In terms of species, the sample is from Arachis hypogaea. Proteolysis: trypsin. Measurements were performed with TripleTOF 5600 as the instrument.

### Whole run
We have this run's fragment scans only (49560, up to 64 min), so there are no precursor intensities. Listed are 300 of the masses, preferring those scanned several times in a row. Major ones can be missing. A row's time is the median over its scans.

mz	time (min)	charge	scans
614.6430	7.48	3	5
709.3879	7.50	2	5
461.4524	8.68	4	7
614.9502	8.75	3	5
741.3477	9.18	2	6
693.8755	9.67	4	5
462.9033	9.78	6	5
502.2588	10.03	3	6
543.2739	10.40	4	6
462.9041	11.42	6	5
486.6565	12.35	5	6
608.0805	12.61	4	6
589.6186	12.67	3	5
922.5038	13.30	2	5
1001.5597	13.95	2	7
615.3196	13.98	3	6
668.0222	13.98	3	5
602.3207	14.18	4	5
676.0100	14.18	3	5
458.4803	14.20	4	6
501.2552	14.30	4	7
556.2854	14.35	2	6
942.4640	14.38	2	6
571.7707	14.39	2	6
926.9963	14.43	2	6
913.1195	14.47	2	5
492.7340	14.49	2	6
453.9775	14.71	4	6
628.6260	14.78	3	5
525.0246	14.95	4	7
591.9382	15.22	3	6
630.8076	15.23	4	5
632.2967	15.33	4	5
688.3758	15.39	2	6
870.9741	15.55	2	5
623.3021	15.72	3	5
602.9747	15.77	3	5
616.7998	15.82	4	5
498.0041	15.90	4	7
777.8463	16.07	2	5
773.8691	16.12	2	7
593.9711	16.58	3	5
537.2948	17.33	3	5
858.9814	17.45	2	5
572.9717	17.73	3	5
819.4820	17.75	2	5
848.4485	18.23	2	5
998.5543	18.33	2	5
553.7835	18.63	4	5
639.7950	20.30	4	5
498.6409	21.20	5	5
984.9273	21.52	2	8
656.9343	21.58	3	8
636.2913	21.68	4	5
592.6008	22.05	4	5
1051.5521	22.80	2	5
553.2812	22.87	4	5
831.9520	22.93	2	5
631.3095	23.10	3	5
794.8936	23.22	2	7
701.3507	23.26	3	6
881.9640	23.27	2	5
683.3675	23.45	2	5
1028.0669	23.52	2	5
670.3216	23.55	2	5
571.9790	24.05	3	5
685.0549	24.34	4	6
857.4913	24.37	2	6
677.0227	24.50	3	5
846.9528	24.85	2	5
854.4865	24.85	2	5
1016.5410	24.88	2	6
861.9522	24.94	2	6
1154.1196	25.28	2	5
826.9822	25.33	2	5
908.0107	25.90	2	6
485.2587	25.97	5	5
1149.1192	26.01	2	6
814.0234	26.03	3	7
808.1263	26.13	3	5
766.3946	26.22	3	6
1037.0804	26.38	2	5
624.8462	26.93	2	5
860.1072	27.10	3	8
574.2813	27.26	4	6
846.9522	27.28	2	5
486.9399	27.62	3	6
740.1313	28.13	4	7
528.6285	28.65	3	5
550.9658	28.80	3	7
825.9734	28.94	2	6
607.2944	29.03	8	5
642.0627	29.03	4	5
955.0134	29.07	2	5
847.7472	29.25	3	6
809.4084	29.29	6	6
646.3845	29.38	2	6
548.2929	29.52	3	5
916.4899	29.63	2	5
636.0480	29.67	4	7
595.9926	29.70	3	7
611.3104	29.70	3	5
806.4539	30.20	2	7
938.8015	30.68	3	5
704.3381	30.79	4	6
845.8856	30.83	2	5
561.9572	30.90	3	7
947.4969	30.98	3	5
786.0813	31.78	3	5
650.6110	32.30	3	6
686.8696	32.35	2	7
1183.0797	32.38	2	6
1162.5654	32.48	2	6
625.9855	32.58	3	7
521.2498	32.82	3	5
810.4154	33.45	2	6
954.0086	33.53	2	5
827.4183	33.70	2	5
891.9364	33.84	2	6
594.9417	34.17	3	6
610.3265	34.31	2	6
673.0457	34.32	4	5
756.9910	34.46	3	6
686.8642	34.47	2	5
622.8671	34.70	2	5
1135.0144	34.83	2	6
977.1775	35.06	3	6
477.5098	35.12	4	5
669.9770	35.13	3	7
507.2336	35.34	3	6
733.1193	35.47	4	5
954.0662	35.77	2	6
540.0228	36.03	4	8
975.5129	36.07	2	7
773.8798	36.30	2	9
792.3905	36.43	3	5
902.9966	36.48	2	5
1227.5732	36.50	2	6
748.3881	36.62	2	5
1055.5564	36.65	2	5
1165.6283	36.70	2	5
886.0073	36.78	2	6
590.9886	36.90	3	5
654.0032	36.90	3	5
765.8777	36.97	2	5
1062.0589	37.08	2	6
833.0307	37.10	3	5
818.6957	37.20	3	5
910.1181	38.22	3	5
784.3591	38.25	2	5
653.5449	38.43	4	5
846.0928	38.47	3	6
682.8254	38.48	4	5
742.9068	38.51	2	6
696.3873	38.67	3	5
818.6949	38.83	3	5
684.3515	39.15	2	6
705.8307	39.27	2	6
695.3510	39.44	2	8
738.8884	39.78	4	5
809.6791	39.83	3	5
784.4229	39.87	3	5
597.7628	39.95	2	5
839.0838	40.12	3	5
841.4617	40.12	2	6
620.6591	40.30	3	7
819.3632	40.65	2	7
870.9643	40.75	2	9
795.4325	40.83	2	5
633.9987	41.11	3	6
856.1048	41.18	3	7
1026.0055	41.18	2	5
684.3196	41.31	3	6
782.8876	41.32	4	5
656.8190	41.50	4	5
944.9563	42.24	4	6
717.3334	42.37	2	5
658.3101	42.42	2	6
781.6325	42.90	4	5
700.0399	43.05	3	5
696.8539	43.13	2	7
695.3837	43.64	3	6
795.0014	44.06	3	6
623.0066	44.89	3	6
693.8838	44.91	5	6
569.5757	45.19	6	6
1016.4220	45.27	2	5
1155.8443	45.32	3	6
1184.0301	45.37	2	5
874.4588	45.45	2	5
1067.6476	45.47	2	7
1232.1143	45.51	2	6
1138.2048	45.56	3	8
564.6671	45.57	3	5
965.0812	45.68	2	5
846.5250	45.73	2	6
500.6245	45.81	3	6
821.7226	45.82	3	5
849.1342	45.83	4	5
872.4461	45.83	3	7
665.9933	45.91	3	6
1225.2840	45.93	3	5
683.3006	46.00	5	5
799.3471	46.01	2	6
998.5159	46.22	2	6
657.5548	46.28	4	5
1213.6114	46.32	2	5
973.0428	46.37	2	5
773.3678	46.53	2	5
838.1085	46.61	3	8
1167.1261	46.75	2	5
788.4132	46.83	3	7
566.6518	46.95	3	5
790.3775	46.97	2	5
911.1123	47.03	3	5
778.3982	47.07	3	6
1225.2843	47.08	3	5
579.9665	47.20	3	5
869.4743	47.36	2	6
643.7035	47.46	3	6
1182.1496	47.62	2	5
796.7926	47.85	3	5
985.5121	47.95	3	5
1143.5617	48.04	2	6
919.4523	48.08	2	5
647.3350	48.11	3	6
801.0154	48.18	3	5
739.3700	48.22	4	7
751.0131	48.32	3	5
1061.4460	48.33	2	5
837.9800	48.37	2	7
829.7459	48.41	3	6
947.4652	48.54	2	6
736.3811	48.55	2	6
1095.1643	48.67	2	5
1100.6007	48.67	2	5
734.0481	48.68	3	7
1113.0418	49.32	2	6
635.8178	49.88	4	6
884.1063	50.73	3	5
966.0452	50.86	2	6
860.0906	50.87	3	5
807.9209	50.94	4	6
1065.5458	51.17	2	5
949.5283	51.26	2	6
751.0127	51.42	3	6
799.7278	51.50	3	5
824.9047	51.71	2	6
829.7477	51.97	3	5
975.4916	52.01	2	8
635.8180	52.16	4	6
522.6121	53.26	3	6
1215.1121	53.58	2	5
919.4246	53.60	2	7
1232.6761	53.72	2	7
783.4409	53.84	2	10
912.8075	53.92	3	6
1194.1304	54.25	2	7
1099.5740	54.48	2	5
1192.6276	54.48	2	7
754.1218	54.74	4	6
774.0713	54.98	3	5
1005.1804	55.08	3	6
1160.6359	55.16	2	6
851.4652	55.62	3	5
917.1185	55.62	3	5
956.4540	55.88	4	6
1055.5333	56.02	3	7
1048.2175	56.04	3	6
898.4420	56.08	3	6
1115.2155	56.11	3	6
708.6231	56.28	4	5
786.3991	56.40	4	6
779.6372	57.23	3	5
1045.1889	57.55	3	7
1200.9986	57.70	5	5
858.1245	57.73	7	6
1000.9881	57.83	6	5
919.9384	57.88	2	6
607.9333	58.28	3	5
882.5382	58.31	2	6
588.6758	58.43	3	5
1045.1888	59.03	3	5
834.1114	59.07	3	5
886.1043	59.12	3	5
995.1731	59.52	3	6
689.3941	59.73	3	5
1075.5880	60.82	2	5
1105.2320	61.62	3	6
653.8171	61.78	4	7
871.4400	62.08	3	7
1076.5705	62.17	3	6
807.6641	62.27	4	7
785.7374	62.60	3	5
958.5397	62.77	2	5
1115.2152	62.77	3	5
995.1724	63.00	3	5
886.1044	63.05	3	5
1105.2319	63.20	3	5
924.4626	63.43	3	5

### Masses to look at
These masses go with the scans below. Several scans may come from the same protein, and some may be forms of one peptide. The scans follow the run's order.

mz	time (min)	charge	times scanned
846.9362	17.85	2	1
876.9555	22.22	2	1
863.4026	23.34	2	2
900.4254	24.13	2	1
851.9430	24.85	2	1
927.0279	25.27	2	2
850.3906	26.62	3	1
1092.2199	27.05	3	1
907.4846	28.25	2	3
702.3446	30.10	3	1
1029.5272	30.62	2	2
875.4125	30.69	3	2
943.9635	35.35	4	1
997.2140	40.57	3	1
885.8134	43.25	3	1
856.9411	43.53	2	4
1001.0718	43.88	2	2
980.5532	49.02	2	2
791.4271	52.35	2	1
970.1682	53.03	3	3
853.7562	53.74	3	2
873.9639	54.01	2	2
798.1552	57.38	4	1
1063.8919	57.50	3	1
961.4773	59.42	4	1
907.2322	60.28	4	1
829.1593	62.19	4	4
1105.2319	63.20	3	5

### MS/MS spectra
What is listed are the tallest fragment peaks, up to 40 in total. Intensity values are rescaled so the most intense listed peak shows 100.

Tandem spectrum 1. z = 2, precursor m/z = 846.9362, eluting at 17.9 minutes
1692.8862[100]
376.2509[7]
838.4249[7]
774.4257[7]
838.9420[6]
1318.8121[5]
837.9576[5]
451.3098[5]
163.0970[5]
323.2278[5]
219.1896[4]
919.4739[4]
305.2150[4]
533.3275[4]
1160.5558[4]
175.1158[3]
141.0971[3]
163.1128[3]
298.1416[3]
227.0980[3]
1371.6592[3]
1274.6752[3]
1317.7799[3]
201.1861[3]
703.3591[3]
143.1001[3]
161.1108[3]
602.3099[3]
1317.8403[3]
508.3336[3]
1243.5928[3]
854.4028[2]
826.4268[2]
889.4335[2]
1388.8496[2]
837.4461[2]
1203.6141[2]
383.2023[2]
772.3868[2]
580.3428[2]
Ion assignments: 175.12: y1; 774.43: y7; 889.43: y8; 1160.56: y10; 533.33: b2; 919.47: b5; 1203.61: b8; 602.31: b8²⁺; 1274.68: b9; 703.36: b10²⁺; 837.96: precursor-H2O²⁺; 838.42: precursor-NH3²⁺; 1692.89: precursor; 305.22: intact tag
Top hit: (+304.21)-IDRDDAVNAMLR
Assignment confidence: 99%
Next best: -
Protein: NADP-dependent oxidoreductase domain-containing protein (Ahy_A02g006687, A0A445EB02)

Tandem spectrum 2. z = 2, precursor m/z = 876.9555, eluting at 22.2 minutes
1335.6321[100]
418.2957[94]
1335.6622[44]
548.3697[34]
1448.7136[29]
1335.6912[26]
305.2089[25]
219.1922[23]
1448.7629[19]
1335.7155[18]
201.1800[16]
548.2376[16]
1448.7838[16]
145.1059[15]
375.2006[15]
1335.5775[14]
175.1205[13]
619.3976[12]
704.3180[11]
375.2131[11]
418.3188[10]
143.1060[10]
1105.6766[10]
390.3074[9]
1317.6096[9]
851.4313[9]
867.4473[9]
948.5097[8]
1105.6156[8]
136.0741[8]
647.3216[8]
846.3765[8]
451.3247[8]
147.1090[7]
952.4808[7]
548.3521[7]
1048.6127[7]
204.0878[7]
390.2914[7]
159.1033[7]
Ion assignments: 175.12: y1; 375.20: y3; 952.48: y8; 1335.66: y12; 418.30: b1; 390.31: a1; 136.07: imm(Y); 305.21: intact tag
Top hit: (+304.21)-LPASQYSVLDAER
Assignment confidence: 90%
Next best: -
Protein: Uncharacterized protein (Ahy_A08g037797, A0A445BRU8)

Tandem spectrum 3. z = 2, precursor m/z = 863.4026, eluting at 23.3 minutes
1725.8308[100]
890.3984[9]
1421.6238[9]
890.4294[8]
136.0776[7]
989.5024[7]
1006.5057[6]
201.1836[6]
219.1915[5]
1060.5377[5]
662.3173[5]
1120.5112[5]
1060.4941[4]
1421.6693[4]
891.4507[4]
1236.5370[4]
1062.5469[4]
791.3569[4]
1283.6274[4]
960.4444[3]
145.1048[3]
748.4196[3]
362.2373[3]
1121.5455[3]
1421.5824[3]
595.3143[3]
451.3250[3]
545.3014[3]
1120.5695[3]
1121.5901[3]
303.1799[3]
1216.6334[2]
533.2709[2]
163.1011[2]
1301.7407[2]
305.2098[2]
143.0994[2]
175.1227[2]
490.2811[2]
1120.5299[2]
Ion assignments: 175.12: y1; 960.44: y8; 1236.54: y10; 362.24: b1; 490.28: b2; 748.42: b4-H2O; 1725.83: precursor; 305.21: intact tag
Top hit: (+304.21)-GQFESTEFSFSR
Assignment confidence: 90%
Next best: -
Protein: Protein CDI (Ahy_A05g024905, A0A445D7E6)

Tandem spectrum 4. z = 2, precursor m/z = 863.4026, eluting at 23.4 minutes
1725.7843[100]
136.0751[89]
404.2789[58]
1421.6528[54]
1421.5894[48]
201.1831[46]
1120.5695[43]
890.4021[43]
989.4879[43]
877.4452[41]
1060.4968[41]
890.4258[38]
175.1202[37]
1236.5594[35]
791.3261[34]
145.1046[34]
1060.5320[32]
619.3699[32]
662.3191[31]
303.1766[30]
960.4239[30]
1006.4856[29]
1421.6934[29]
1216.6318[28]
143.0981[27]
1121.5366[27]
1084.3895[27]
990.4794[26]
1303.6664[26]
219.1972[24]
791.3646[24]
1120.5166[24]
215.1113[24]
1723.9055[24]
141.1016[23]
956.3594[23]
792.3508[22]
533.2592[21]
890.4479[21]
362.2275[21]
The same precursor as scan 3 and at about the same time. Shared peaks include scan 3's b1, y1, y8 and y10.
Ion assignments: 175.12: y1; 960.42: y8; 1236.56: y10; 362.23: b1; 619.37: b3-H2O
Top hit: (+304.21)-GQFESTEFSFSR
Assignment confidence: 90%
Next best: -
Protein: Protein CDI (Ahy_A05g024905, A0A445D7E6)

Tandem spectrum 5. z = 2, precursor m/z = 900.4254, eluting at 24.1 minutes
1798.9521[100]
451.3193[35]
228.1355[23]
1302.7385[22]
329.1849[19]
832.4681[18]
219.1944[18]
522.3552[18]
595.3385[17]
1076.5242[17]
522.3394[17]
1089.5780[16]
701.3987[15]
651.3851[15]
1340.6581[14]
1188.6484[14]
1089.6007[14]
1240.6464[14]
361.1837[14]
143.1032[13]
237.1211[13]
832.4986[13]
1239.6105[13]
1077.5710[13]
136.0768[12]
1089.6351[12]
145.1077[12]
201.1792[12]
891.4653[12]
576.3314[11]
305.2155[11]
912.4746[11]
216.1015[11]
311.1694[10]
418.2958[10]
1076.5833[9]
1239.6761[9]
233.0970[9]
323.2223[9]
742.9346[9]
Ion assignments: 451.32: y1; 522.36: y2; 832.50: y4; 1076.58: y6; 1239.61: y7; 1340.66: y8; 228.14: b2; 329.18: b3; 311.17: b3-H2O; 891.47: precursor-H2O²⁺; 136.08: imm(Y); 305.22: intact tag
Top hit: INTMTYDEYFAK(+304.21)
Assignment confidence: 99%
Next best: -
Protein: ATP synthase subunit d, mitochondrial (Ahy_A09g041504, A0A444XT34)

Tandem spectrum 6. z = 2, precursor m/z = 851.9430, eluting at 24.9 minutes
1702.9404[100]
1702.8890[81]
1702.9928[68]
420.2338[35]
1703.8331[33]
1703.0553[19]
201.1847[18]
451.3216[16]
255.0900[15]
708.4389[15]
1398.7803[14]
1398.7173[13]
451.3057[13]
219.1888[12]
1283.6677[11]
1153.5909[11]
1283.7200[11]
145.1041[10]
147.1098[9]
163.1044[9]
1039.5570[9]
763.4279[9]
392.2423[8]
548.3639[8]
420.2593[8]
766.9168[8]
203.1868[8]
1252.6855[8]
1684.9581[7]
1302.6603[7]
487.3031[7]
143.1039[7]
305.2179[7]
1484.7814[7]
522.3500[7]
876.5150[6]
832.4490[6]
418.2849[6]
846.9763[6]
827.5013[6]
Ion assignments: 451.32: y1; 522.35: y2; 708.44: y3; 1283.67: y8; 420.23: b1; 392.24: a1; 1702.89: precursor
Top hit: (+304.21)-DPYSLDWAK(+304.21)
Assignment confidence: 90%
Next best: -
Protein: Protein argonaute (Ahy_A07g031552, A0A445C479)

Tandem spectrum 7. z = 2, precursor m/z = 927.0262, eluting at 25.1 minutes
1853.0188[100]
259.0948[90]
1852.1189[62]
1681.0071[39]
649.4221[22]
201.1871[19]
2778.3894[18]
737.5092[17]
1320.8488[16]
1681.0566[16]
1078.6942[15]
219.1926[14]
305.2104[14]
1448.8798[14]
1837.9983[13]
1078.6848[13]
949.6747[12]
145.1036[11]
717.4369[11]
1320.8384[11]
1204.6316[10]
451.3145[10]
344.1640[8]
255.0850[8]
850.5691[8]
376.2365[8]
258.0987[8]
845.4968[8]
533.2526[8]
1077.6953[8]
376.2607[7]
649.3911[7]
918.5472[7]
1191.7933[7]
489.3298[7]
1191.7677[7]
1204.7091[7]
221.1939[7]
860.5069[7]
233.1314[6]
Ion assignments: 451.31: y1; 649.42: y3; 489.33: b2; 717.44: b4; 845.50: b5; 1204.63: b8; 305.21: intact tag
Top hit: (+304.21)-ALEVQIMDPTK(+304.21)
Assignment confidence: 90%
Next best: -
Protein: Synaptotagmin-2 (Ahy_B06g079813, A0A444YGB7)

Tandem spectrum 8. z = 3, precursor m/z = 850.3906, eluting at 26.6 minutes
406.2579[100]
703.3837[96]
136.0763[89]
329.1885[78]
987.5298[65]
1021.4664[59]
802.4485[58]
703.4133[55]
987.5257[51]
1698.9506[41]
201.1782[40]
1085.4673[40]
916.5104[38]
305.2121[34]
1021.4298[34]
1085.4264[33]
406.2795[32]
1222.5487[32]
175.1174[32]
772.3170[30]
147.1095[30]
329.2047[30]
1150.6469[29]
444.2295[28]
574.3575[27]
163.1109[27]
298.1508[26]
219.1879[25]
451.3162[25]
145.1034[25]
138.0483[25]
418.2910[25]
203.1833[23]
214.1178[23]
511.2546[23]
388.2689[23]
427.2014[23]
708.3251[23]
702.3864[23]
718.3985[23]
Ion assignments: 175.12: y1; 772.32: y6; 1085.47: y9; 406.26: b1; 574.36: b3; 703.38: b4; 802.45: b5; 916.51: b6; 987.53: b7; 1150.65: b8; 329.19: y3-CH4SO; 708.33: y6-CH4SO; 511.25: internal PAEVN; 136.08: imm(Y); 305.21: intact tag
Top hit: (+304.21)-TPAEVNAYLSNPSEYTN(+0.98)AM(+15.99)R
Assignment confidence: 90%
Next best: -
Protein: E1 ubiquitin-activating enzyme (Ahy_A07g032472, A0A445C6Y4)

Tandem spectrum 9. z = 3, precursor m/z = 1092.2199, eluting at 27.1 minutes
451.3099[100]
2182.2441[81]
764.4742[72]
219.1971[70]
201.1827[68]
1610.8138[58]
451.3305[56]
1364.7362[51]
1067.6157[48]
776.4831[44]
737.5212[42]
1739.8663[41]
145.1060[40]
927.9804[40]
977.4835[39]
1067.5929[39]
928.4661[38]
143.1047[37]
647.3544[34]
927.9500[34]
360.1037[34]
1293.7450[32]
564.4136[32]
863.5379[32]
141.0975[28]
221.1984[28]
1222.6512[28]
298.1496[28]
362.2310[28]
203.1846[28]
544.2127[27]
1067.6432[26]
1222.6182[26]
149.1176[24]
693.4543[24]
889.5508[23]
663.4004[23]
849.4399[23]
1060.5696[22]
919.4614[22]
Ion assignments: 451.31: y1; 564.41: y2; 693.45: y3; 764.47: y4; 863.54: y5; 1222.65: y8; 737.52: b1; 1067.64: b4; 1293.75: b6; 647.35: b6²⁺; 1364.74: b7; 1610.81: b9; 1739.87: b10; 927.95: b11²⁺; 977.48: b12²⁺; 919.46: b11-NH3²⁺; 360.10: internal DED; 544.21: internal PEAMD; 928.47: b11²⁺+i
Top hit: (+304.21)-K(+304.21)SENPEAMDEDVVDDEVAEIK(+304.21)
Assignment confidence: 99%
Next best: -
Protein: Cell division cycle protein 48 (Ahy_A08g039356, A0A445BWH0)

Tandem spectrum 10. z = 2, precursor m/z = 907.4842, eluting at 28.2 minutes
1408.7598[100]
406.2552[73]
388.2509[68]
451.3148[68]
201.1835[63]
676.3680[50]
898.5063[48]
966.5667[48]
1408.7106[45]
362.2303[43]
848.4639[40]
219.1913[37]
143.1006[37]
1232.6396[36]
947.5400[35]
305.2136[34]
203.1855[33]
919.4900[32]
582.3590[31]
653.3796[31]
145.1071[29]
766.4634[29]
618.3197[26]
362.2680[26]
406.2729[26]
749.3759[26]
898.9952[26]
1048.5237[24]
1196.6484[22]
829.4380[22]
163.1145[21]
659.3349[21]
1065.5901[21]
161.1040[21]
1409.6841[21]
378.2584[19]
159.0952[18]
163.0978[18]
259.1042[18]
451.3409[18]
Ion assignments: 451.31: y1; 582.36: y2; 653.38: y3; 766.46: y4; 966.57: y6; 1065.59: y7; 1196.65: y8; 1408.76: y10; 406.26: b1; 618.32: b3; 749.38: b4; 848.46: b5; 919.49: b6; 1048.52: b7; 1232.64: b9; 378.26: a1; 898.51: precursor-H2O²⁺; 899.00: precursor-NH3²⁺; 305.21: intact tag
Top hit: (+304.21)-TPDMVAEIAMK(+304.21)
Assignment confidence: 99%
Next best: -
Protein: Mesoderm development candidate 2 (Ahy_B04g071848, A0A444ZLT5)

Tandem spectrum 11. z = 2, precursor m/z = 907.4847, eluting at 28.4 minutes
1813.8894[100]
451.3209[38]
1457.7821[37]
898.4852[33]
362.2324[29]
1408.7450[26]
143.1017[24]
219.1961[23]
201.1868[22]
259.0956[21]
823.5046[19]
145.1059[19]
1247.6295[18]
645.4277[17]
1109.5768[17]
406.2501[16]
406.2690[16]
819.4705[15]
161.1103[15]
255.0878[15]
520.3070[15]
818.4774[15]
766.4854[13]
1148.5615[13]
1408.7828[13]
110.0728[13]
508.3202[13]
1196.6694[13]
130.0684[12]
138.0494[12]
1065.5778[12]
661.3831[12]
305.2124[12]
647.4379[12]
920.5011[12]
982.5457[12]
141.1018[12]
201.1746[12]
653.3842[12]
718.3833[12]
Same precursor as scan 10 and at about the same time. Shared peaks include scan 10's y1, y3, y8 and y10.
Ion assignments: 451.32: y1; 653.38: y3; 766.49: y4; 1196.67: y8; 1408.75: y10; 406.27: b1; 898.49: precursor-H2O²⁺; 305.21: intact tag
Top hit: (+304.21)-TPDMVAEIAMK(+304.21)
Assignment confidence: 99%
Next best: -
Protein: Mesoderm development candidate 2 (Ahy_B04g071848, A0A444ZLT5)

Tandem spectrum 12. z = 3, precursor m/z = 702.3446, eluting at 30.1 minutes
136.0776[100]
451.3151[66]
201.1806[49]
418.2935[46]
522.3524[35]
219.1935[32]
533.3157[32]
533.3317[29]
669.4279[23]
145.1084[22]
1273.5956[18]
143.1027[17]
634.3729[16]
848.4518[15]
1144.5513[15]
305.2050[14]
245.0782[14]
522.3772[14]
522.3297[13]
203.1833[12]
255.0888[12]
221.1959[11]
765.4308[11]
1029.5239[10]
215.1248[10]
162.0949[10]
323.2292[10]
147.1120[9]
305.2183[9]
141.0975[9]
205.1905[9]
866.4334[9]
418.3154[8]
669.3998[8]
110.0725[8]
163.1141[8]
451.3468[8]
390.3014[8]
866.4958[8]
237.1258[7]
Compared with scan 5, the neutral mass is about 305.18 Da heavier. Recurring here: that scan's y1 and y2. Moved by the same mass: that scan's b2 to 533.32, b3 to 634.37.
Ion assignments: 451.32: y1; 522.35: y2; 669.43: y3; 418.29: b1; 533.32: b2; 634.37: b3; 765.43: b4; 866.43: b5; 1029.52: b6; 1144.55: b7; 1273.60: b8; 848.45: b5-H2O; 390.30: a1; 245.08: internal DE; 136.08: imm(Y); 305.22: intact tag
Top hit: (+304.21)-IN(+0.98)TMTYDEYFAK(+304.21)
Assignment confidence: 99%
Next best: -
Protein: ATP synthase subunit d, mitochondrial (Ahy_A09g041504, A0A444XT34)

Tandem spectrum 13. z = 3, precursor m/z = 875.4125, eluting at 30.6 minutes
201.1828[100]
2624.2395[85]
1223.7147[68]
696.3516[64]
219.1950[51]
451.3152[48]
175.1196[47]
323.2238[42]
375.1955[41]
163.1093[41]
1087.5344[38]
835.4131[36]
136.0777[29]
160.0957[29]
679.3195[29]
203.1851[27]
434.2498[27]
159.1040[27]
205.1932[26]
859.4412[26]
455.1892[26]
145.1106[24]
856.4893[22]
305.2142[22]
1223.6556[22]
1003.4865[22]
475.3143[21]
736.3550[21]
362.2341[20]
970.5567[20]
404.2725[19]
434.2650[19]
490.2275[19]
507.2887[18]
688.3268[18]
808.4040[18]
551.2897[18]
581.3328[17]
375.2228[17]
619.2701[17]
Ion assignments: 175.12: y1; 375.20: y3; 490.23: y4; 619.27: y5; 434.25: b1; 581.33: b2; 696.35: b3; 859.44: b4; 1087.53: b6; 1003.49: b11²⁺; 136.08: imm(Y); 305.21: intact tag
Top hit: (+304.21)-EFDYLDEVEEK(+304.21)EDAER
Assignment confidence: 99%
Next best: -
Protein: Import inner membrane translocase subunit (Ahy_A10g048863, A0A445B616)

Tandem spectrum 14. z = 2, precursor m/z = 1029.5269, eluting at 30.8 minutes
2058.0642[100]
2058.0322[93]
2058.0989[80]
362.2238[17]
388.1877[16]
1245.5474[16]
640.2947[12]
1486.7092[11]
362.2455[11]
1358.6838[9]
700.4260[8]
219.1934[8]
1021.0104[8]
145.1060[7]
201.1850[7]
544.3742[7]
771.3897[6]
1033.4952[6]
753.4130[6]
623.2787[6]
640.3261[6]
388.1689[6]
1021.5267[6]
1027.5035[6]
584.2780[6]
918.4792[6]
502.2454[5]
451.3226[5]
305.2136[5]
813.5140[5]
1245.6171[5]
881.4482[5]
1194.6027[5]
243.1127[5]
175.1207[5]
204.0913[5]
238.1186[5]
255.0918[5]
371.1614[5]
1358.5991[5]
Ion assignments: 175.12: y1; 881.45: y8; 1245.55: y11; 623.28: y11²⁺; 1358.68: y12; 1486.71: y13; 362.22: b1; 700.43: b4; 813.51: b5; 544.37: a3; 1021.01: precursor-NH3²⁺; 2058.06: precursor; 305.21: intact tag; 1021.53: precursor-NH3²⁺+i
Top hit: (+304.21)-GPIQISYNFNYGPAGR
Assignment confidence: 90%
Next best: -
Protein: chitinase (Ahy_A01g003887, A0A445EUL2)

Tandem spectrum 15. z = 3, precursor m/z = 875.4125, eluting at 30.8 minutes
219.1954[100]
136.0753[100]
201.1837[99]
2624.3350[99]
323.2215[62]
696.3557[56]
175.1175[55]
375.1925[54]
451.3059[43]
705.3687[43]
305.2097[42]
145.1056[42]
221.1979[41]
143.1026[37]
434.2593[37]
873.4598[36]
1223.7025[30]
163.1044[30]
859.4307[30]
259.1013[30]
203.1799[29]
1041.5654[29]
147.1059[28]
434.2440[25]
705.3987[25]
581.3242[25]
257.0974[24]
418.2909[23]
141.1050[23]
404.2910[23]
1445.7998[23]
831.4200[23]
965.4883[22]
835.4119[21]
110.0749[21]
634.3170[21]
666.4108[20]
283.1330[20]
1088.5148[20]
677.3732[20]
Same precursor as scan 13 and at about the same time. Shared peaks include that scan's b1, b2, b3, b4, y1 and y3.
Ion assignments: 175.12: y1; 375.19: y3; 434.26: b1; 581.32: b2; 696.36: b3; 859.43: b4; 831.42: a4; 677.37: internal K(+304.21)ED; 136.08: imm(Y); 305.21: intact tag
Top hit: (+304.21)-EFDYLDEVEEK(+304.21)EDAER
Assignment confidence: 90%
Next best: -
Protein: Import inner membrane translocase subunit (Ahy_A10g048863, A0A445B616)

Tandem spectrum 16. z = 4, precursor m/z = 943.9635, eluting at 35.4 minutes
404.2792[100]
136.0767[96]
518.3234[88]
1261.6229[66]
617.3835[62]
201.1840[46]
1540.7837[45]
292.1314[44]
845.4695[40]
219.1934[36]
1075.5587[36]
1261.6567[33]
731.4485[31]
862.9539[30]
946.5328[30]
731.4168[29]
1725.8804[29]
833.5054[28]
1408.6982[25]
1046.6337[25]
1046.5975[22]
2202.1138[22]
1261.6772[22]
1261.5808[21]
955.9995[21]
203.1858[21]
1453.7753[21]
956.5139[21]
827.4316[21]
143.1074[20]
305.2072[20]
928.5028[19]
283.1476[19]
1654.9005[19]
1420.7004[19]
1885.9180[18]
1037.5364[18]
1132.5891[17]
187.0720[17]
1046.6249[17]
Ion assignments: 833.51: y5; 1046.62: y7; 1453.78: y10; 1540.78: y11; 827.43: y12²⁺; 862.95: y13²⁺; 956.00: y15²⁺; 1037.54: y16²⁺; 2202.11: y17; 404.28: b1; 518.32: b2; 617.38: b3; 731.45: b4; 845.47: b5; 946.53: b6; 1075.56: b7; 1132.59: b8; 1261.62: b9; 1408.70: b10; 928.50: b6-H2O; 187.07: internal EG; 292.13: internal YQ; 136.08: imm(Y); 305.21: intact tag; 956.51: y15²⁺+i
Top hit: (+304.21)-VNVNNTEGEFYQYSVALSYEDGRPVEGK(+304.21)
Assignment confidence: 99%
Next best: -
Protein: Protein argonaute (Ahy_A07g031552, A0A445C479)

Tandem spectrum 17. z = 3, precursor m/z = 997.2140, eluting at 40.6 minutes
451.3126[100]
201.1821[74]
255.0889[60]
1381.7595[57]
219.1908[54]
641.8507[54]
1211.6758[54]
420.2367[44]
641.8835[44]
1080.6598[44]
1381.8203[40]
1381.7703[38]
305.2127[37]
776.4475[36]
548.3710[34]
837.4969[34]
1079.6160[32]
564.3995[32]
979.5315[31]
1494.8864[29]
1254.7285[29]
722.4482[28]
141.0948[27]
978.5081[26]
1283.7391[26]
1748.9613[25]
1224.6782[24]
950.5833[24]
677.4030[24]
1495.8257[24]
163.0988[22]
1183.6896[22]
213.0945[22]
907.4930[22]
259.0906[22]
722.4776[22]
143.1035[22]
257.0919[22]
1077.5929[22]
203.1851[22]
Ion assignments: 451.31: y1; 564.40: y2; 722.48: y4; 837.50: y5; 950.58: y6; 1079.62: y7; 1381.76: y11; 1495.83: y12; 420.24: b1; 1080.66: b4; 1211.68: b5; 641.88: b6²⁺; 1381.82: b7; 1494.89: b8; 1748.96: b11-H2O; 1183.69: a5; 305.21: intact tag
Top hit: (+304.21)-DK(+304.21)VEMAVLNSAGSELDSAIK(+304.21)
Assignment confidence: 99%
Next best: -
Protein: UBA domain-containing protein (Ahy_B03g061739, A0A444ZRV1)

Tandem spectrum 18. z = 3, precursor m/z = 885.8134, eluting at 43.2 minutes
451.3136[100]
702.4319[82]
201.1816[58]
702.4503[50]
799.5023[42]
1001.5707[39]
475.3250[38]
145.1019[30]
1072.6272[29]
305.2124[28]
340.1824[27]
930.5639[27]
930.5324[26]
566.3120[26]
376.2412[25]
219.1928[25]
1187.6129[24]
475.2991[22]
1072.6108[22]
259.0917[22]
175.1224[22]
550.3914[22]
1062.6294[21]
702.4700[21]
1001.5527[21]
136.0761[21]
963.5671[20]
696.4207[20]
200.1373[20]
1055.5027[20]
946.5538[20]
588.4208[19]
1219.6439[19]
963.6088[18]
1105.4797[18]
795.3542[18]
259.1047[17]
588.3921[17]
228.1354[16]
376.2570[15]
Ion assignments: 451.31: y1; 550.39: y2; 963.57: y6; 1062.63: y7; 376.26: b1; 475.33: b2; 588.39: b3; 702.45: b4; 799.50: b5; 930.53: b6; 1001.57: b7; 1072.61: b8; 1219.64: b9; 946.55: y6-NH3; 200.14: internal LN-CO; 228.14: internal LN; 305.21: intact tag
Top hit: (+304.21)-AVLNPMAAM(+15.99)FGGIVGQEVVK(+304.21)
Assignment confidence: 99%
Next best: -
Protein: E1 ubiquitin-activating enzyme (Ahy_A07g032472, A0A445C6Y4)

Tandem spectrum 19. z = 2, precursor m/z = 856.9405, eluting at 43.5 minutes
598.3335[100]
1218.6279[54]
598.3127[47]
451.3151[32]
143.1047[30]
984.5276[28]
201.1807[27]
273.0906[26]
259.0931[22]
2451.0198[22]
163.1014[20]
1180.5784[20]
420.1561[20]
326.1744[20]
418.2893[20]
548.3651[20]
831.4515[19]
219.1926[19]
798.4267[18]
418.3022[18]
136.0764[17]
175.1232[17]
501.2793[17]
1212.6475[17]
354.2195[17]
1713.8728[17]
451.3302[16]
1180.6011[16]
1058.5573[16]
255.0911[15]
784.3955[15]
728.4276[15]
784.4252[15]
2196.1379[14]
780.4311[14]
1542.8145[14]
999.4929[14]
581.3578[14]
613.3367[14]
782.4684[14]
Ion assignments: 501.28: y4; 598.33: y5; 984.53: y8; 1218.63: y10; 1542.81: y14; 1212.65: b12; 798.43: b9-H2O
Top hit: LGPGGISFSIWPPTQR
Assignment confidence: 90%
Next best: -
Protein: WPP domain-containing protein (Ahy_Scaffold7g108285, A0A444WNW6)

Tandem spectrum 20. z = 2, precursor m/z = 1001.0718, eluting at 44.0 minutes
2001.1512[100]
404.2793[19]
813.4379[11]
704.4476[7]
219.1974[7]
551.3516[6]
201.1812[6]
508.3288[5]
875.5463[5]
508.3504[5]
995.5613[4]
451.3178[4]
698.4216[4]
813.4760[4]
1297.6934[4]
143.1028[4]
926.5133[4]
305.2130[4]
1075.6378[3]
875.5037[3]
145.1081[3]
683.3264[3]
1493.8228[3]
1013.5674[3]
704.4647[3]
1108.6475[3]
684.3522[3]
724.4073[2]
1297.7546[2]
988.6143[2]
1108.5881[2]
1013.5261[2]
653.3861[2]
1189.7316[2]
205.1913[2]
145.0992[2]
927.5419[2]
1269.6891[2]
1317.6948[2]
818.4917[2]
Ion assignments: 451.32: y1; 508.35: y2; 704.46: y4; 818.49: y5; 875.55: y6; 988.61: y7; 1075.64: y8; 404.28: b1; 551.35: b2; 698.42: b3; 813.44: b4; 926.51: b5; 1013.57: b6; 1297.69: b9; 1493.82: b11; 995.56: b6-H2O; 1108.65: b7-H2O; 2001.15: precursor; 305.21: intact tag
Top hit: (+304.21)-VFFDISIGNPVGK(+304.21)
Assignment confidence: 99%
Next best: -
Protein: Peptidyl-prolyl cis-trans isomerase (DS421_19g668240, A0A6B9VCV4)

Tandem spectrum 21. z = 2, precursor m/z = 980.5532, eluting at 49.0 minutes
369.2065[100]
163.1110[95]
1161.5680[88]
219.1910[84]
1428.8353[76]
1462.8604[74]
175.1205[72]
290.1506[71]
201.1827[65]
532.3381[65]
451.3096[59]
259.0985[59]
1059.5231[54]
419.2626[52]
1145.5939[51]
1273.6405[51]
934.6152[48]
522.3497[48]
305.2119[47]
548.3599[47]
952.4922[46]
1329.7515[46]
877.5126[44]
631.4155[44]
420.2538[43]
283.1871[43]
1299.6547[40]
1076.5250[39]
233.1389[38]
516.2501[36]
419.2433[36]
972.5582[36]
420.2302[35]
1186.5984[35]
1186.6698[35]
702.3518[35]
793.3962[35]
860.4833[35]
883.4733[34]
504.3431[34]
Ion assignments: 175.12: y1; 290.15: y2; 1145.59: y11; 1428.84: y14; 419.26: b1; 532.34: b2; 631.42: b3; 1329.75: b11; 504.34: a2; 305.21: intact tag
Top hit: (+304.21)-NIVLAGVGSLTLIDDR
Assignment confidence: 90%
Next best: -
Protein: Ubiquitin-like 1-activating enzyme E1A (Ahy_B06g081048, A0A444YJV0)

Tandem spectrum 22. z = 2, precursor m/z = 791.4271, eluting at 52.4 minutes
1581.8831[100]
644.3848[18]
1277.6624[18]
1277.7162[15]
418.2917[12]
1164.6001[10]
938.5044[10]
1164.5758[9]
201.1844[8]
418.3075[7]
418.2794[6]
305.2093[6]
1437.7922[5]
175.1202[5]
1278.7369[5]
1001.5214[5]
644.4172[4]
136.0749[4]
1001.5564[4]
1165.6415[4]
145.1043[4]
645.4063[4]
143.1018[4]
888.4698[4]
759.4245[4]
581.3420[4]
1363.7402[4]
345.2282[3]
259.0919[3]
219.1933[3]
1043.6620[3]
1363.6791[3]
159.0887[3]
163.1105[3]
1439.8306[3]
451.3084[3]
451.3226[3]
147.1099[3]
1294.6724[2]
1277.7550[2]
Ion assignments: 175.12: y1; 345.23: y3; 644.38: y5; 759.42: y6; 888.47: y7; 1001.56: y8; 1164.60: y9; 418.29: b1; 581.34: b2; 938.50: b5; 1294.67: b8; 1581.88: precursor; 136.07: imm(Y); 305.21: intact tag
Top hit: (+304.21)-LYIEDWIGLR
Assignment confidence: 99%
Next best: -
Protein: Palmitoyl-protein thioesterase (Ahy_B04g073397, A0A444ZQB4)

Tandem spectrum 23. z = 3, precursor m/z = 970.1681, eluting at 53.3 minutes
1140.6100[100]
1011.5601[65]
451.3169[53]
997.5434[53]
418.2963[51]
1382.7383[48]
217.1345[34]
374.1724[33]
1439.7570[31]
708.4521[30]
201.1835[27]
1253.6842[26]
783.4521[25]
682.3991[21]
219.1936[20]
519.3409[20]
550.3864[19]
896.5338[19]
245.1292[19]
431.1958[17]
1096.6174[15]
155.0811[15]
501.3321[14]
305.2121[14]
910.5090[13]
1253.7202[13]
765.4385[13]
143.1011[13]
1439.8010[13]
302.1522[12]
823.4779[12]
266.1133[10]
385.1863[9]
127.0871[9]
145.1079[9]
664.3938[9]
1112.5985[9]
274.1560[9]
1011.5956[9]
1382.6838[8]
Ion assignments: 451.32: y1; 550.39: y2; 708.45: y4; 823.48: y5; 910.51: y6; 997.54: y7; 1096.62: y8; 418.30: b1; 519.34: b2; 682.40: b3; 783.45: b4; 896.53: b5; 1011.56: b6; 1140.61: b7; 1253.68: b8; 1382.74: b9; 1439.76: b10; 501.33: b2-H2O; 664.39: b3-H2O; 765.44: b4-H2O; 1112.60: a7; 127.09: internal GP-CO; 155.08: internal GP; 217.13: internal PF-CO; 245.13: internal PF; 302.15: internal GPF; 374.17: internal PFE; 431.20: internal EGPF; 305.21: intact tag
Top hit: (+304.21)-LTYTLDEIEGPFEVSSDGTVK(+304.21)
Assignment confidence: 99%
Next best: -
Protein: 33 kDa subunit of oxygen evolving system of photosystem II (Ahy_A07g031238, A0A445C3D7)

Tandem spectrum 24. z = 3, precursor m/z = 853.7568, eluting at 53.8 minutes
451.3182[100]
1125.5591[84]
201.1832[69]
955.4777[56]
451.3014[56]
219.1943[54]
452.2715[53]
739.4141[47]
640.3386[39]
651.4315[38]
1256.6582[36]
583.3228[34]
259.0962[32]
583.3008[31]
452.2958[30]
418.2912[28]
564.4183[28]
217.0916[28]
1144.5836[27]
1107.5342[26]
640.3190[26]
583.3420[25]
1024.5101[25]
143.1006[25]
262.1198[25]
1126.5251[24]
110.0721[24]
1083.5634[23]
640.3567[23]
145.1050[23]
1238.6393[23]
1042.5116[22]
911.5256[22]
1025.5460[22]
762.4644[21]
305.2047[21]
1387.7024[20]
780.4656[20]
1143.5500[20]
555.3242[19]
Ion assignments: 451.32: y1; 564.42: y2; 651.43: y3; 780.47: y4; 911.53: y5; 1025.55: y6; 452.27: b1; 583.32: b2; 640.34: b3; 739.41: b4; 955.48: b6; 1042.51: b7; 1143.55: b8; 1256.66: b9; 1387.70: b10; 762.46: y4-H2O; 1024.51: b7-H2O; 1125.56: b8-H2O; 1238.64: b9-H2O; 555.32: a2; 262.12: internal FN
Top hit: (+304.21)-FMGVDTSTIMFNMESIK(+304.21)
Assignment confidence: 99%
Next best: -
Protein: Mesoderm development candidate 2 (Ahy_B04g071848, A0A444ZLT5)

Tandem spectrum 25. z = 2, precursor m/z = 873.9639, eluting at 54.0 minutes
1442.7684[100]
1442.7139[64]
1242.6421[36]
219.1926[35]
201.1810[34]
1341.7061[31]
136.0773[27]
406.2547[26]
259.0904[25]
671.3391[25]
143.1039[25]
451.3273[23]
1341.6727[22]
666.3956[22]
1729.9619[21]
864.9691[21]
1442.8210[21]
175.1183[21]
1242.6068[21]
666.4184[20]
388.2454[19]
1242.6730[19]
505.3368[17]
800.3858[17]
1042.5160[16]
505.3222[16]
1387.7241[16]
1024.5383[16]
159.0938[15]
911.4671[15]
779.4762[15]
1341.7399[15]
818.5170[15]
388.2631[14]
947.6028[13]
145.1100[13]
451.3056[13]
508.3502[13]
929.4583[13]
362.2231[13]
Ion assignments: 175.12: y1; 671.34: y5; 800.39: y6; 929.46: y7; 1042.52: y8; 1242.64: y10; 1341.71: y11; 406.25: b1; 505.32: b2; 818.52: b5; 947.60: b6; 1024.54: y8-H2O; 864.97: precursor-H2O²⁺; 136.08: imm(Y)
Top hit: (+304.21)-TVSLLEEYFSVR
Assignment confidence: 99%
Next best: -
Protein: MI domain-containing protein (Ahy_A01g001384, A0A445EN38)

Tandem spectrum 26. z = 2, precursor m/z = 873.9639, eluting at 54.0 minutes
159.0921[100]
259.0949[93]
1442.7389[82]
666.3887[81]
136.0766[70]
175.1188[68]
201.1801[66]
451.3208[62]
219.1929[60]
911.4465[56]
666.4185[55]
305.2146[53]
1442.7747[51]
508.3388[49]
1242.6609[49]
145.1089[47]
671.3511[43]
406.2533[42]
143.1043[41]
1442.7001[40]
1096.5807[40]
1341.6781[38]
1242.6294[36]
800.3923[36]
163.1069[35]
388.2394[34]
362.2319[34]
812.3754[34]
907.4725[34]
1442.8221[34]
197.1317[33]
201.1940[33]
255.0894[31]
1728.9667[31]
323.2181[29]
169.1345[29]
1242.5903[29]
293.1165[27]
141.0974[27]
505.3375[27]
Same precursor as scan 25 and at about the same time. The peaks in common include scan 25's b1, y1, y5, y6, y10 and y11.
Ion assignments: 175.12: y1; 671.35: y5; 800.39: y6; 1242.63: y10; 1341.68: y11; 406.25: b1; 505.34: b2; 911.45: y7-H2O; 136.08: imm(Y); 305.21: intact tag
Top hit: (+304.21)-TVSLLEEYFSVR
Assignment confidence: 90%
Next best: -
Protein: MI domain-containing protein (Ahy_A01g001384, A0A445EN38)

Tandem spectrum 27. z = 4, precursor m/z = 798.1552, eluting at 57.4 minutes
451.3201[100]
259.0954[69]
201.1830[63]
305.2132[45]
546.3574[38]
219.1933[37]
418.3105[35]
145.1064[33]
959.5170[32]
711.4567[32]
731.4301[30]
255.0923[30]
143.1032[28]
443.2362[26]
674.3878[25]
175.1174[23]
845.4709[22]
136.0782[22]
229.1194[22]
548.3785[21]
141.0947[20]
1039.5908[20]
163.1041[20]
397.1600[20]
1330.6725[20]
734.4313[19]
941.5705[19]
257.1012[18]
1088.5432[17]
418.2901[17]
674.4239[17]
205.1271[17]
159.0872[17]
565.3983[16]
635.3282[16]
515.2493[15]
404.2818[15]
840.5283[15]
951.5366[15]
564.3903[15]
Ion assignments: 451.32: y1; 564.39: y2; 711.46: y3; 840.53: y4; 1039.59: y6; 418.29: b1; 546.36: b2; 674.42: b3; 731.43: b4; 845.47: b6; 959.52: b8; 1088.54: b9; 1330.67: b12; 951.54: y5-NH3; 305.21: intact tag
Top hit: (+304.21)-LQQGGGGGEQGGFLGM(+15.99)VGSLAQEFLK(+304.21)
Assignment confidence: 99%
Next best: -
Protein: Peptidase C14 caspase domain-containing protein (Ahy_B01g056446, A0A445AYU9)

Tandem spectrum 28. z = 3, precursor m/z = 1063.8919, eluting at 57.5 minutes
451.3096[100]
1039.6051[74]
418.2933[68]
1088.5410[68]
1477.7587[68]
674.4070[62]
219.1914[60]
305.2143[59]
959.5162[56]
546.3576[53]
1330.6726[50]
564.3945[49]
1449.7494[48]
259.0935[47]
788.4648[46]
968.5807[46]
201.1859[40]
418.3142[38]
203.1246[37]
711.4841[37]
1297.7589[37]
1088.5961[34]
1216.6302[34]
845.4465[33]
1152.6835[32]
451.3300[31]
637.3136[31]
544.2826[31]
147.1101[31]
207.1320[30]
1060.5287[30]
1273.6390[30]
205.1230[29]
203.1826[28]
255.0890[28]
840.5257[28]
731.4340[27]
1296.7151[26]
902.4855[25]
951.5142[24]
The same neutral mass as scan 27, at another charge and at about the same time. Recurring here: scan 27's b4, b8, b9, b12, y1, y2, y4 and y6.
Ion assignments: 451.31: y1; 564.39: y2; 711.48: y3; 840.53: y4; 968.58: y5; 1039.61: y6; 1152.68: y7; 1296.72: y9; 418.29: b1; 546.36: b2; 674.41: b3; 731.43: b4; 788.46: b5; 845.45: b6; 902.49: b7; 959.52: b8; 1088.54: b9; 1216.63: b10; 1273.64: b11; 1330.67: b12; 1477.76: b13; 951.51: y5-NH3; 1449.75: a13; 305.21: intact tag
Top hit: (+304.21)-LQQGGGGGEQGGFLGM(+15.99)VGSLAQEFLK(+304.21)
Assignment confidence: 99%
Next best: -
Protein: Peptidase C14 caspase domain-containing protein (Ahy_B01g056446, A0A445AYU9)

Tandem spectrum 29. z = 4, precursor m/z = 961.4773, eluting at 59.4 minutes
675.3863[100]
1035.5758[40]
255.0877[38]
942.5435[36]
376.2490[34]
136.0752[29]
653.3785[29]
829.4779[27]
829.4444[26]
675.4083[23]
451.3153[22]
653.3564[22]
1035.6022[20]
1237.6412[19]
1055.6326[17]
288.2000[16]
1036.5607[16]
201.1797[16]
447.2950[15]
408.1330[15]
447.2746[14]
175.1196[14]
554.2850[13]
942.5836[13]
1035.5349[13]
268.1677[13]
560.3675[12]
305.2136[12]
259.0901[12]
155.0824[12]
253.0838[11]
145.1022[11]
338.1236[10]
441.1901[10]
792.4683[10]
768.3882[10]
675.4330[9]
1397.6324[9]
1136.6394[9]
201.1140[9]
Ion assignments: 175.12: y1; 288.20: y2; 554.29: y4; 653.38: y5; 768.39: y6; 1035.58: y9; 1136.64: y10; 1237.64: y11; 1397.63: y12; 829.44: y14²⁺; 376.25: b1; 447.30: b2; 560.37: b3; 675.41: b4; 829.48: b6; 942.54: b7; 1055.63: b8; 155.08: internal PG; 268.17: internal PGL; 408.13: internal YED; 136.08: imm(Y); 305.21: intact tag
Top hit: (+304.21)-AALDPGLIFDAGYEDYLGFLC(+57.02)TTPGIDVHEIR
Assignment confidence: 99%
Next best: -
Protein: Subtilisin-like protease SBT2.6 (Ahy_B01g055042, A0A445AV11)

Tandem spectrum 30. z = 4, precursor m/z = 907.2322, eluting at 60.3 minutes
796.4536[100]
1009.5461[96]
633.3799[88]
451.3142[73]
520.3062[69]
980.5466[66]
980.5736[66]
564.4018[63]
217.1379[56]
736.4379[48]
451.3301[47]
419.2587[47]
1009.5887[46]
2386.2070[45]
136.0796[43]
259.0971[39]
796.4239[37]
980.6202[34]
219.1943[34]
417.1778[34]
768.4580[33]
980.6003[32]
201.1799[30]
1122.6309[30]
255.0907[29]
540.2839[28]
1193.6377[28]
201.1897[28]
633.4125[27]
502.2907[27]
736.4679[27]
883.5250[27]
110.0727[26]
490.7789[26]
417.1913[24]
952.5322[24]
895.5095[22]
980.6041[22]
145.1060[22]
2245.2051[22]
Ion assignments: 451.31: y1; 564.40: y2; 736.44: y4; 883.53: y5; 980.57: y6; 490.78: y6²⁺; 419.26: b1; 520.31: b2; 633.38: b3; 796.45: b4; 895.51: b5; 952.53: b6; 1009.55: b7; 1122.63: b8; 1193.64: b9; 2386.21: b20; 502.29: b2-H2O; 768.46: a4; 417.18: internal PFGD; 110.07: imm(H)
Top hit: (+304.21)-NTLYVGGLAEEVNESILHAAFIPFGDIK(+304.21)
Assignment confidence: 99%
Next best: -
Protein: RRM domain-containing protein (Ahy_A06g029867, A0A445CUG1)

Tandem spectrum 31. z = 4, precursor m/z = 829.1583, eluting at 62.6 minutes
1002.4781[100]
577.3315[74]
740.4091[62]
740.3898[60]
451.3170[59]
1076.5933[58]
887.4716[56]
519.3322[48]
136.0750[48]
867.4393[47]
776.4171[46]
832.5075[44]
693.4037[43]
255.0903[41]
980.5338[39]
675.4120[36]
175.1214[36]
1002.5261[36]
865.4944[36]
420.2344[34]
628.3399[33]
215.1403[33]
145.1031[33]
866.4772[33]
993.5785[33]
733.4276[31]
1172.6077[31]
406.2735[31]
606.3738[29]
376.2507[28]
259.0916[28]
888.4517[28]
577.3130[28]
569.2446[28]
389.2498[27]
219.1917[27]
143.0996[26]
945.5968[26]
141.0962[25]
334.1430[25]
Ion assignments: 175.12: y1; 389.25: y3; 577.33: y5; 740.39: y6; 887.47: y7; 1002.48: y8; 1172.61: y10; 406.27: b1; 519.33: b2; 606.37: b3; 693.40: b4; 865.49: b6; 993.58: b7; 675.41: b4-H2O; 776.42: b5-H2O; 1076.59: b8-H2O; 215.14: internal TI; 334.14: internal FEG; 136.08: imm(Y)
Top hit: (+304.21)-TLSSTAQTTIEIDSLFEGIDFYSTITR
Assignment confidence: 99%
Next best: -
Protein: Heat shock cognate 70 kDa protein (Ahy_A04g017187, A0A445DA98)

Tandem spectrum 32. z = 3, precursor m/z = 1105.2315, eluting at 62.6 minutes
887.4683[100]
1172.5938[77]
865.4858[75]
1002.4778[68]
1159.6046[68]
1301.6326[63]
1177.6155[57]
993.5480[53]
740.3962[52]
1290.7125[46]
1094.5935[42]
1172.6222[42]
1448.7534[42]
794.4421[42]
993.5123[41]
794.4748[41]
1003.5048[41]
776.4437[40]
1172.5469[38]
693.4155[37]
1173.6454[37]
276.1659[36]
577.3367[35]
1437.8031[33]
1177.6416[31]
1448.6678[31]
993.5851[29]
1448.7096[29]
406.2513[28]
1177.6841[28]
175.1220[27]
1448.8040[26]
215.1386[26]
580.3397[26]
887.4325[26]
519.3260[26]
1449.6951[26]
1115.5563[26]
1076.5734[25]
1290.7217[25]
Same neutral mass as scan 31, at another charge and at about the same time. Shared peaks include that scan's b4, b6, y1, y5, y6, y7, y8 and y10.
Ion assignments: 175.12: y1; 276.17: y2; 577.34: y5; 740.40: y6; 887.47: y7; 1002.48: y8; 1115.56: y9; 1172.59: y10; 1301.63: y11; 1448.71: y12; 1003.50: y17²⁺; 406.25: b1; 519.33: b2; 693.42: b4; 794.44: b5; 865.49: b6; 993.55: b7; 1094.59: b8; 1437.80: b11; 776.44: b5-H2O; 1076.57: b8-H2O; 1177.64: b9-H2O; 1290.72: b10-H2O; 215.14: internal TI; 1449.70: y12+i
Top hit: (+304.21)-TLSSTAQTTIEIDSLFEGIDFYSTITR
Assignment confidence: 99%
Next best: -
Protein: Heat shock cognate 70 kDa protein (Ahy_A04g017187, A0A445DA98)

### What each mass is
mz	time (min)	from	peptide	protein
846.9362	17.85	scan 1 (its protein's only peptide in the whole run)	(+304.21)-IDRDDAVNAMLR	NADP-dependent oxidoreductase domain-containing protein (A0A445EB02) (rests on one peptide)
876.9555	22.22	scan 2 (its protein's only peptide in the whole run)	(+304.21)-LPASQYSVLDAER	Uncharacterized protein (A0A445BRU8) (rests on one peptide)
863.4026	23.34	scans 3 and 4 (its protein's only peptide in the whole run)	(+304.21)-GQFESTEFSFSR	Protein CDI (A0A445D7E6) (rests on one peptide)
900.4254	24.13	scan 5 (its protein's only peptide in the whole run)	INTMTYDEYFAK(+304.21)	ATP synthase subunit d, mitochondrial (A0A444XT34) (rests on one peptide)
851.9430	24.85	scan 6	(+304.21)-DPYSLDWAK(+304.21)	Protein argonaute (A0A445C479)
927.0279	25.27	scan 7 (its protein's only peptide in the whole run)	(+304.21)-ALEVQIMDPTK(+304.21)	Synaptotagmin-2 (A0A444YGB7) (rests on one peptide)
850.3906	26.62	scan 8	(+304.21)-TPAEVNAYLSNPSEYTN(+0.98)AM(+15.99)R	E1 ubiquitin-activating enzyme (A0A445C6Y4)
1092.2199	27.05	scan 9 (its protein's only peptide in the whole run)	(+304.21)-K(+304.21)SENPEAMDEDVVDDEVAEIK(+304.21)	Cell division cycle protein 48 (A0A445BWH0) (rests on one peptide)
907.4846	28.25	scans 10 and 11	(+304.21)-TPDMVAEIAMK(+304.21)	Mesoderm development candidate 2 (A0A444ZLT5)
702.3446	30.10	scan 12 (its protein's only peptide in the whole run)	(+304.21)-IN(+0.98)TMTYDEYFAK(+304.21)	ATP synthase subunit d, mitochondrial (A0A444XT34) (rests on one peptide)
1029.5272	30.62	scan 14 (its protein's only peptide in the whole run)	(+304.21)-GPIQISYNFNYGPAGR	chitinase (A0A445EUL2) (rests on one peptide)
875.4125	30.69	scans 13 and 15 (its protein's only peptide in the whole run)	(+304.21)-EFDYLDEVEEK(+304.21)EDAER	Import inner membrane translocase subunit (A0A445B616) (rests on one peptide)
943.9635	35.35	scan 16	(+304.21)-VNVNNTEGEFYQYSVALSYEDGRPVEGK(+304.21)	Protein argonaute (A0A445C479)
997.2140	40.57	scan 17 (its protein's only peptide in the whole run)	(+304.21)-DK(+304.21)VEMAVLNSAGSELDSAIK(+304.21)	UBA domain-containing protein (A0A444ZRV1) (rests on one peptide)
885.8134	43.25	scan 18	(+304.21)-AVLNPMAAM(+15.99)FGGIVGQEVVK(+304.21)	E1 ubiquitin-activating enzyme (A0A445C6Y4)
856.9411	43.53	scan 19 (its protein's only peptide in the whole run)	LGPGGISFSIWPPTQR	WPP domain-containing protein (A0A444WNW6) (rests on one peptide)
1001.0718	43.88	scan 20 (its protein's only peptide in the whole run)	(+304.21)-VFFDISIGNPVGK(+304.21)	Peptidyl-prolyl cis-trans isomerase (A0A6B9VCV4) (rests on one peptide)
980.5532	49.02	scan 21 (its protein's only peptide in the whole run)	(+304.21)-NIVLAGVGSLTLIDDR	Ubiquitin-like 1-activating enzyme E1A (A0A444YJV0) (rests on one peptide)
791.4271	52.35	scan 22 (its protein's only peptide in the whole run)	(+304.21)-LYIEDWIGLR	Palmitoyl-protein thioesterase (A0A444ZQB4) (rests on one peptide)
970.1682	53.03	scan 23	(+304.21)-LTYTLDEIEGPFEVSSDGTVK(+304.21)	33 kDa subunit of oxygen evolving system of photosystem II (A0A445C3D7)
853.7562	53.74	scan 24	(+304.21)-FMGVDTSTIMFNMESIK(+304.21)	Mesoderm development candidate 2 (A0A444ZLT5)
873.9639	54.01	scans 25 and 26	(+304.21)-TVSLLEEYFSVR	MI domain-containing protein (A0A445EN38)
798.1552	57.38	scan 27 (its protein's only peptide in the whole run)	(+304.21)-LQQGGGGGEQGGFLGM(+15.99)VGSLAQEFLK(+304.21)	Peptidase C14 caspase domain-containing protein (A0A445AYU9) (rests on one peptide)
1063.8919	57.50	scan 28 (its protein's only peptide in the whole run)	(+304.21)-LQQGGGGGEQGGFLGM(+15.99)VGSLAQEFLK(+304.21)	Peptidase C14 caspase domain-containing protein (A0A445AYU9) (rests on one peptide)
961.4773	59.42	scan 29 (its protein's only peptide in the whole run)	(+304.21)-AALDPGLIFDAGYEDYLGFLC(+57.02)TTPGIDVHEIR	Subtilisin-like protease SBT2.6 (A0A445AV11) (rests on one peptide)
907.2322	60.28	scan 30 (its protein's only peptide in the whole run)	(+304.21)-NTLYVGGLAEEVNESILHAAFIPFGDIK(+304.21)	RRM domain-containing protein (A0A445CUG1) (rests on one peptide)
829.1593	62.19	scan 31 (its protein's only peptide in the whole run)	(+304.21)-TLSSTAQTTIEIDSLFEGIDFYSTITR	Heat shock cognate 70 kDa protein (A0A445DA98) (rests on one peptide)
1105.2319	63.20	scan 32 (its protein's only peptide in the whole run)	(+304.21)-TLSSTAQTTIEIDSLFEGIDFYSTITR	Heat shock cognate 70 kDa protein (A0A445DA98) (rests on one peptide)

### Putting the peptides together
- Scans 6 and 16: 2 peptides of Protein argonaute (Ahy_A07g031552, A0A445C479). These scans cover residues 67-94 and 294-302 of its 911 residues.
- Scans 8 and 18: 2 peptides of E1 ubiquitin-activating enzyme (Ahy_A07g032472, A0A445C6Y4). These scans cover residues 524-543 and 789-808 of its 1186 residues.
- Scans 10, 11 and 24: 2 peptides of Mesoderm development candidate 2 (Ahy_B04g071848, A0A444ZLT5). These scans cover residues 215-225 and 239-255 of its 318 residues.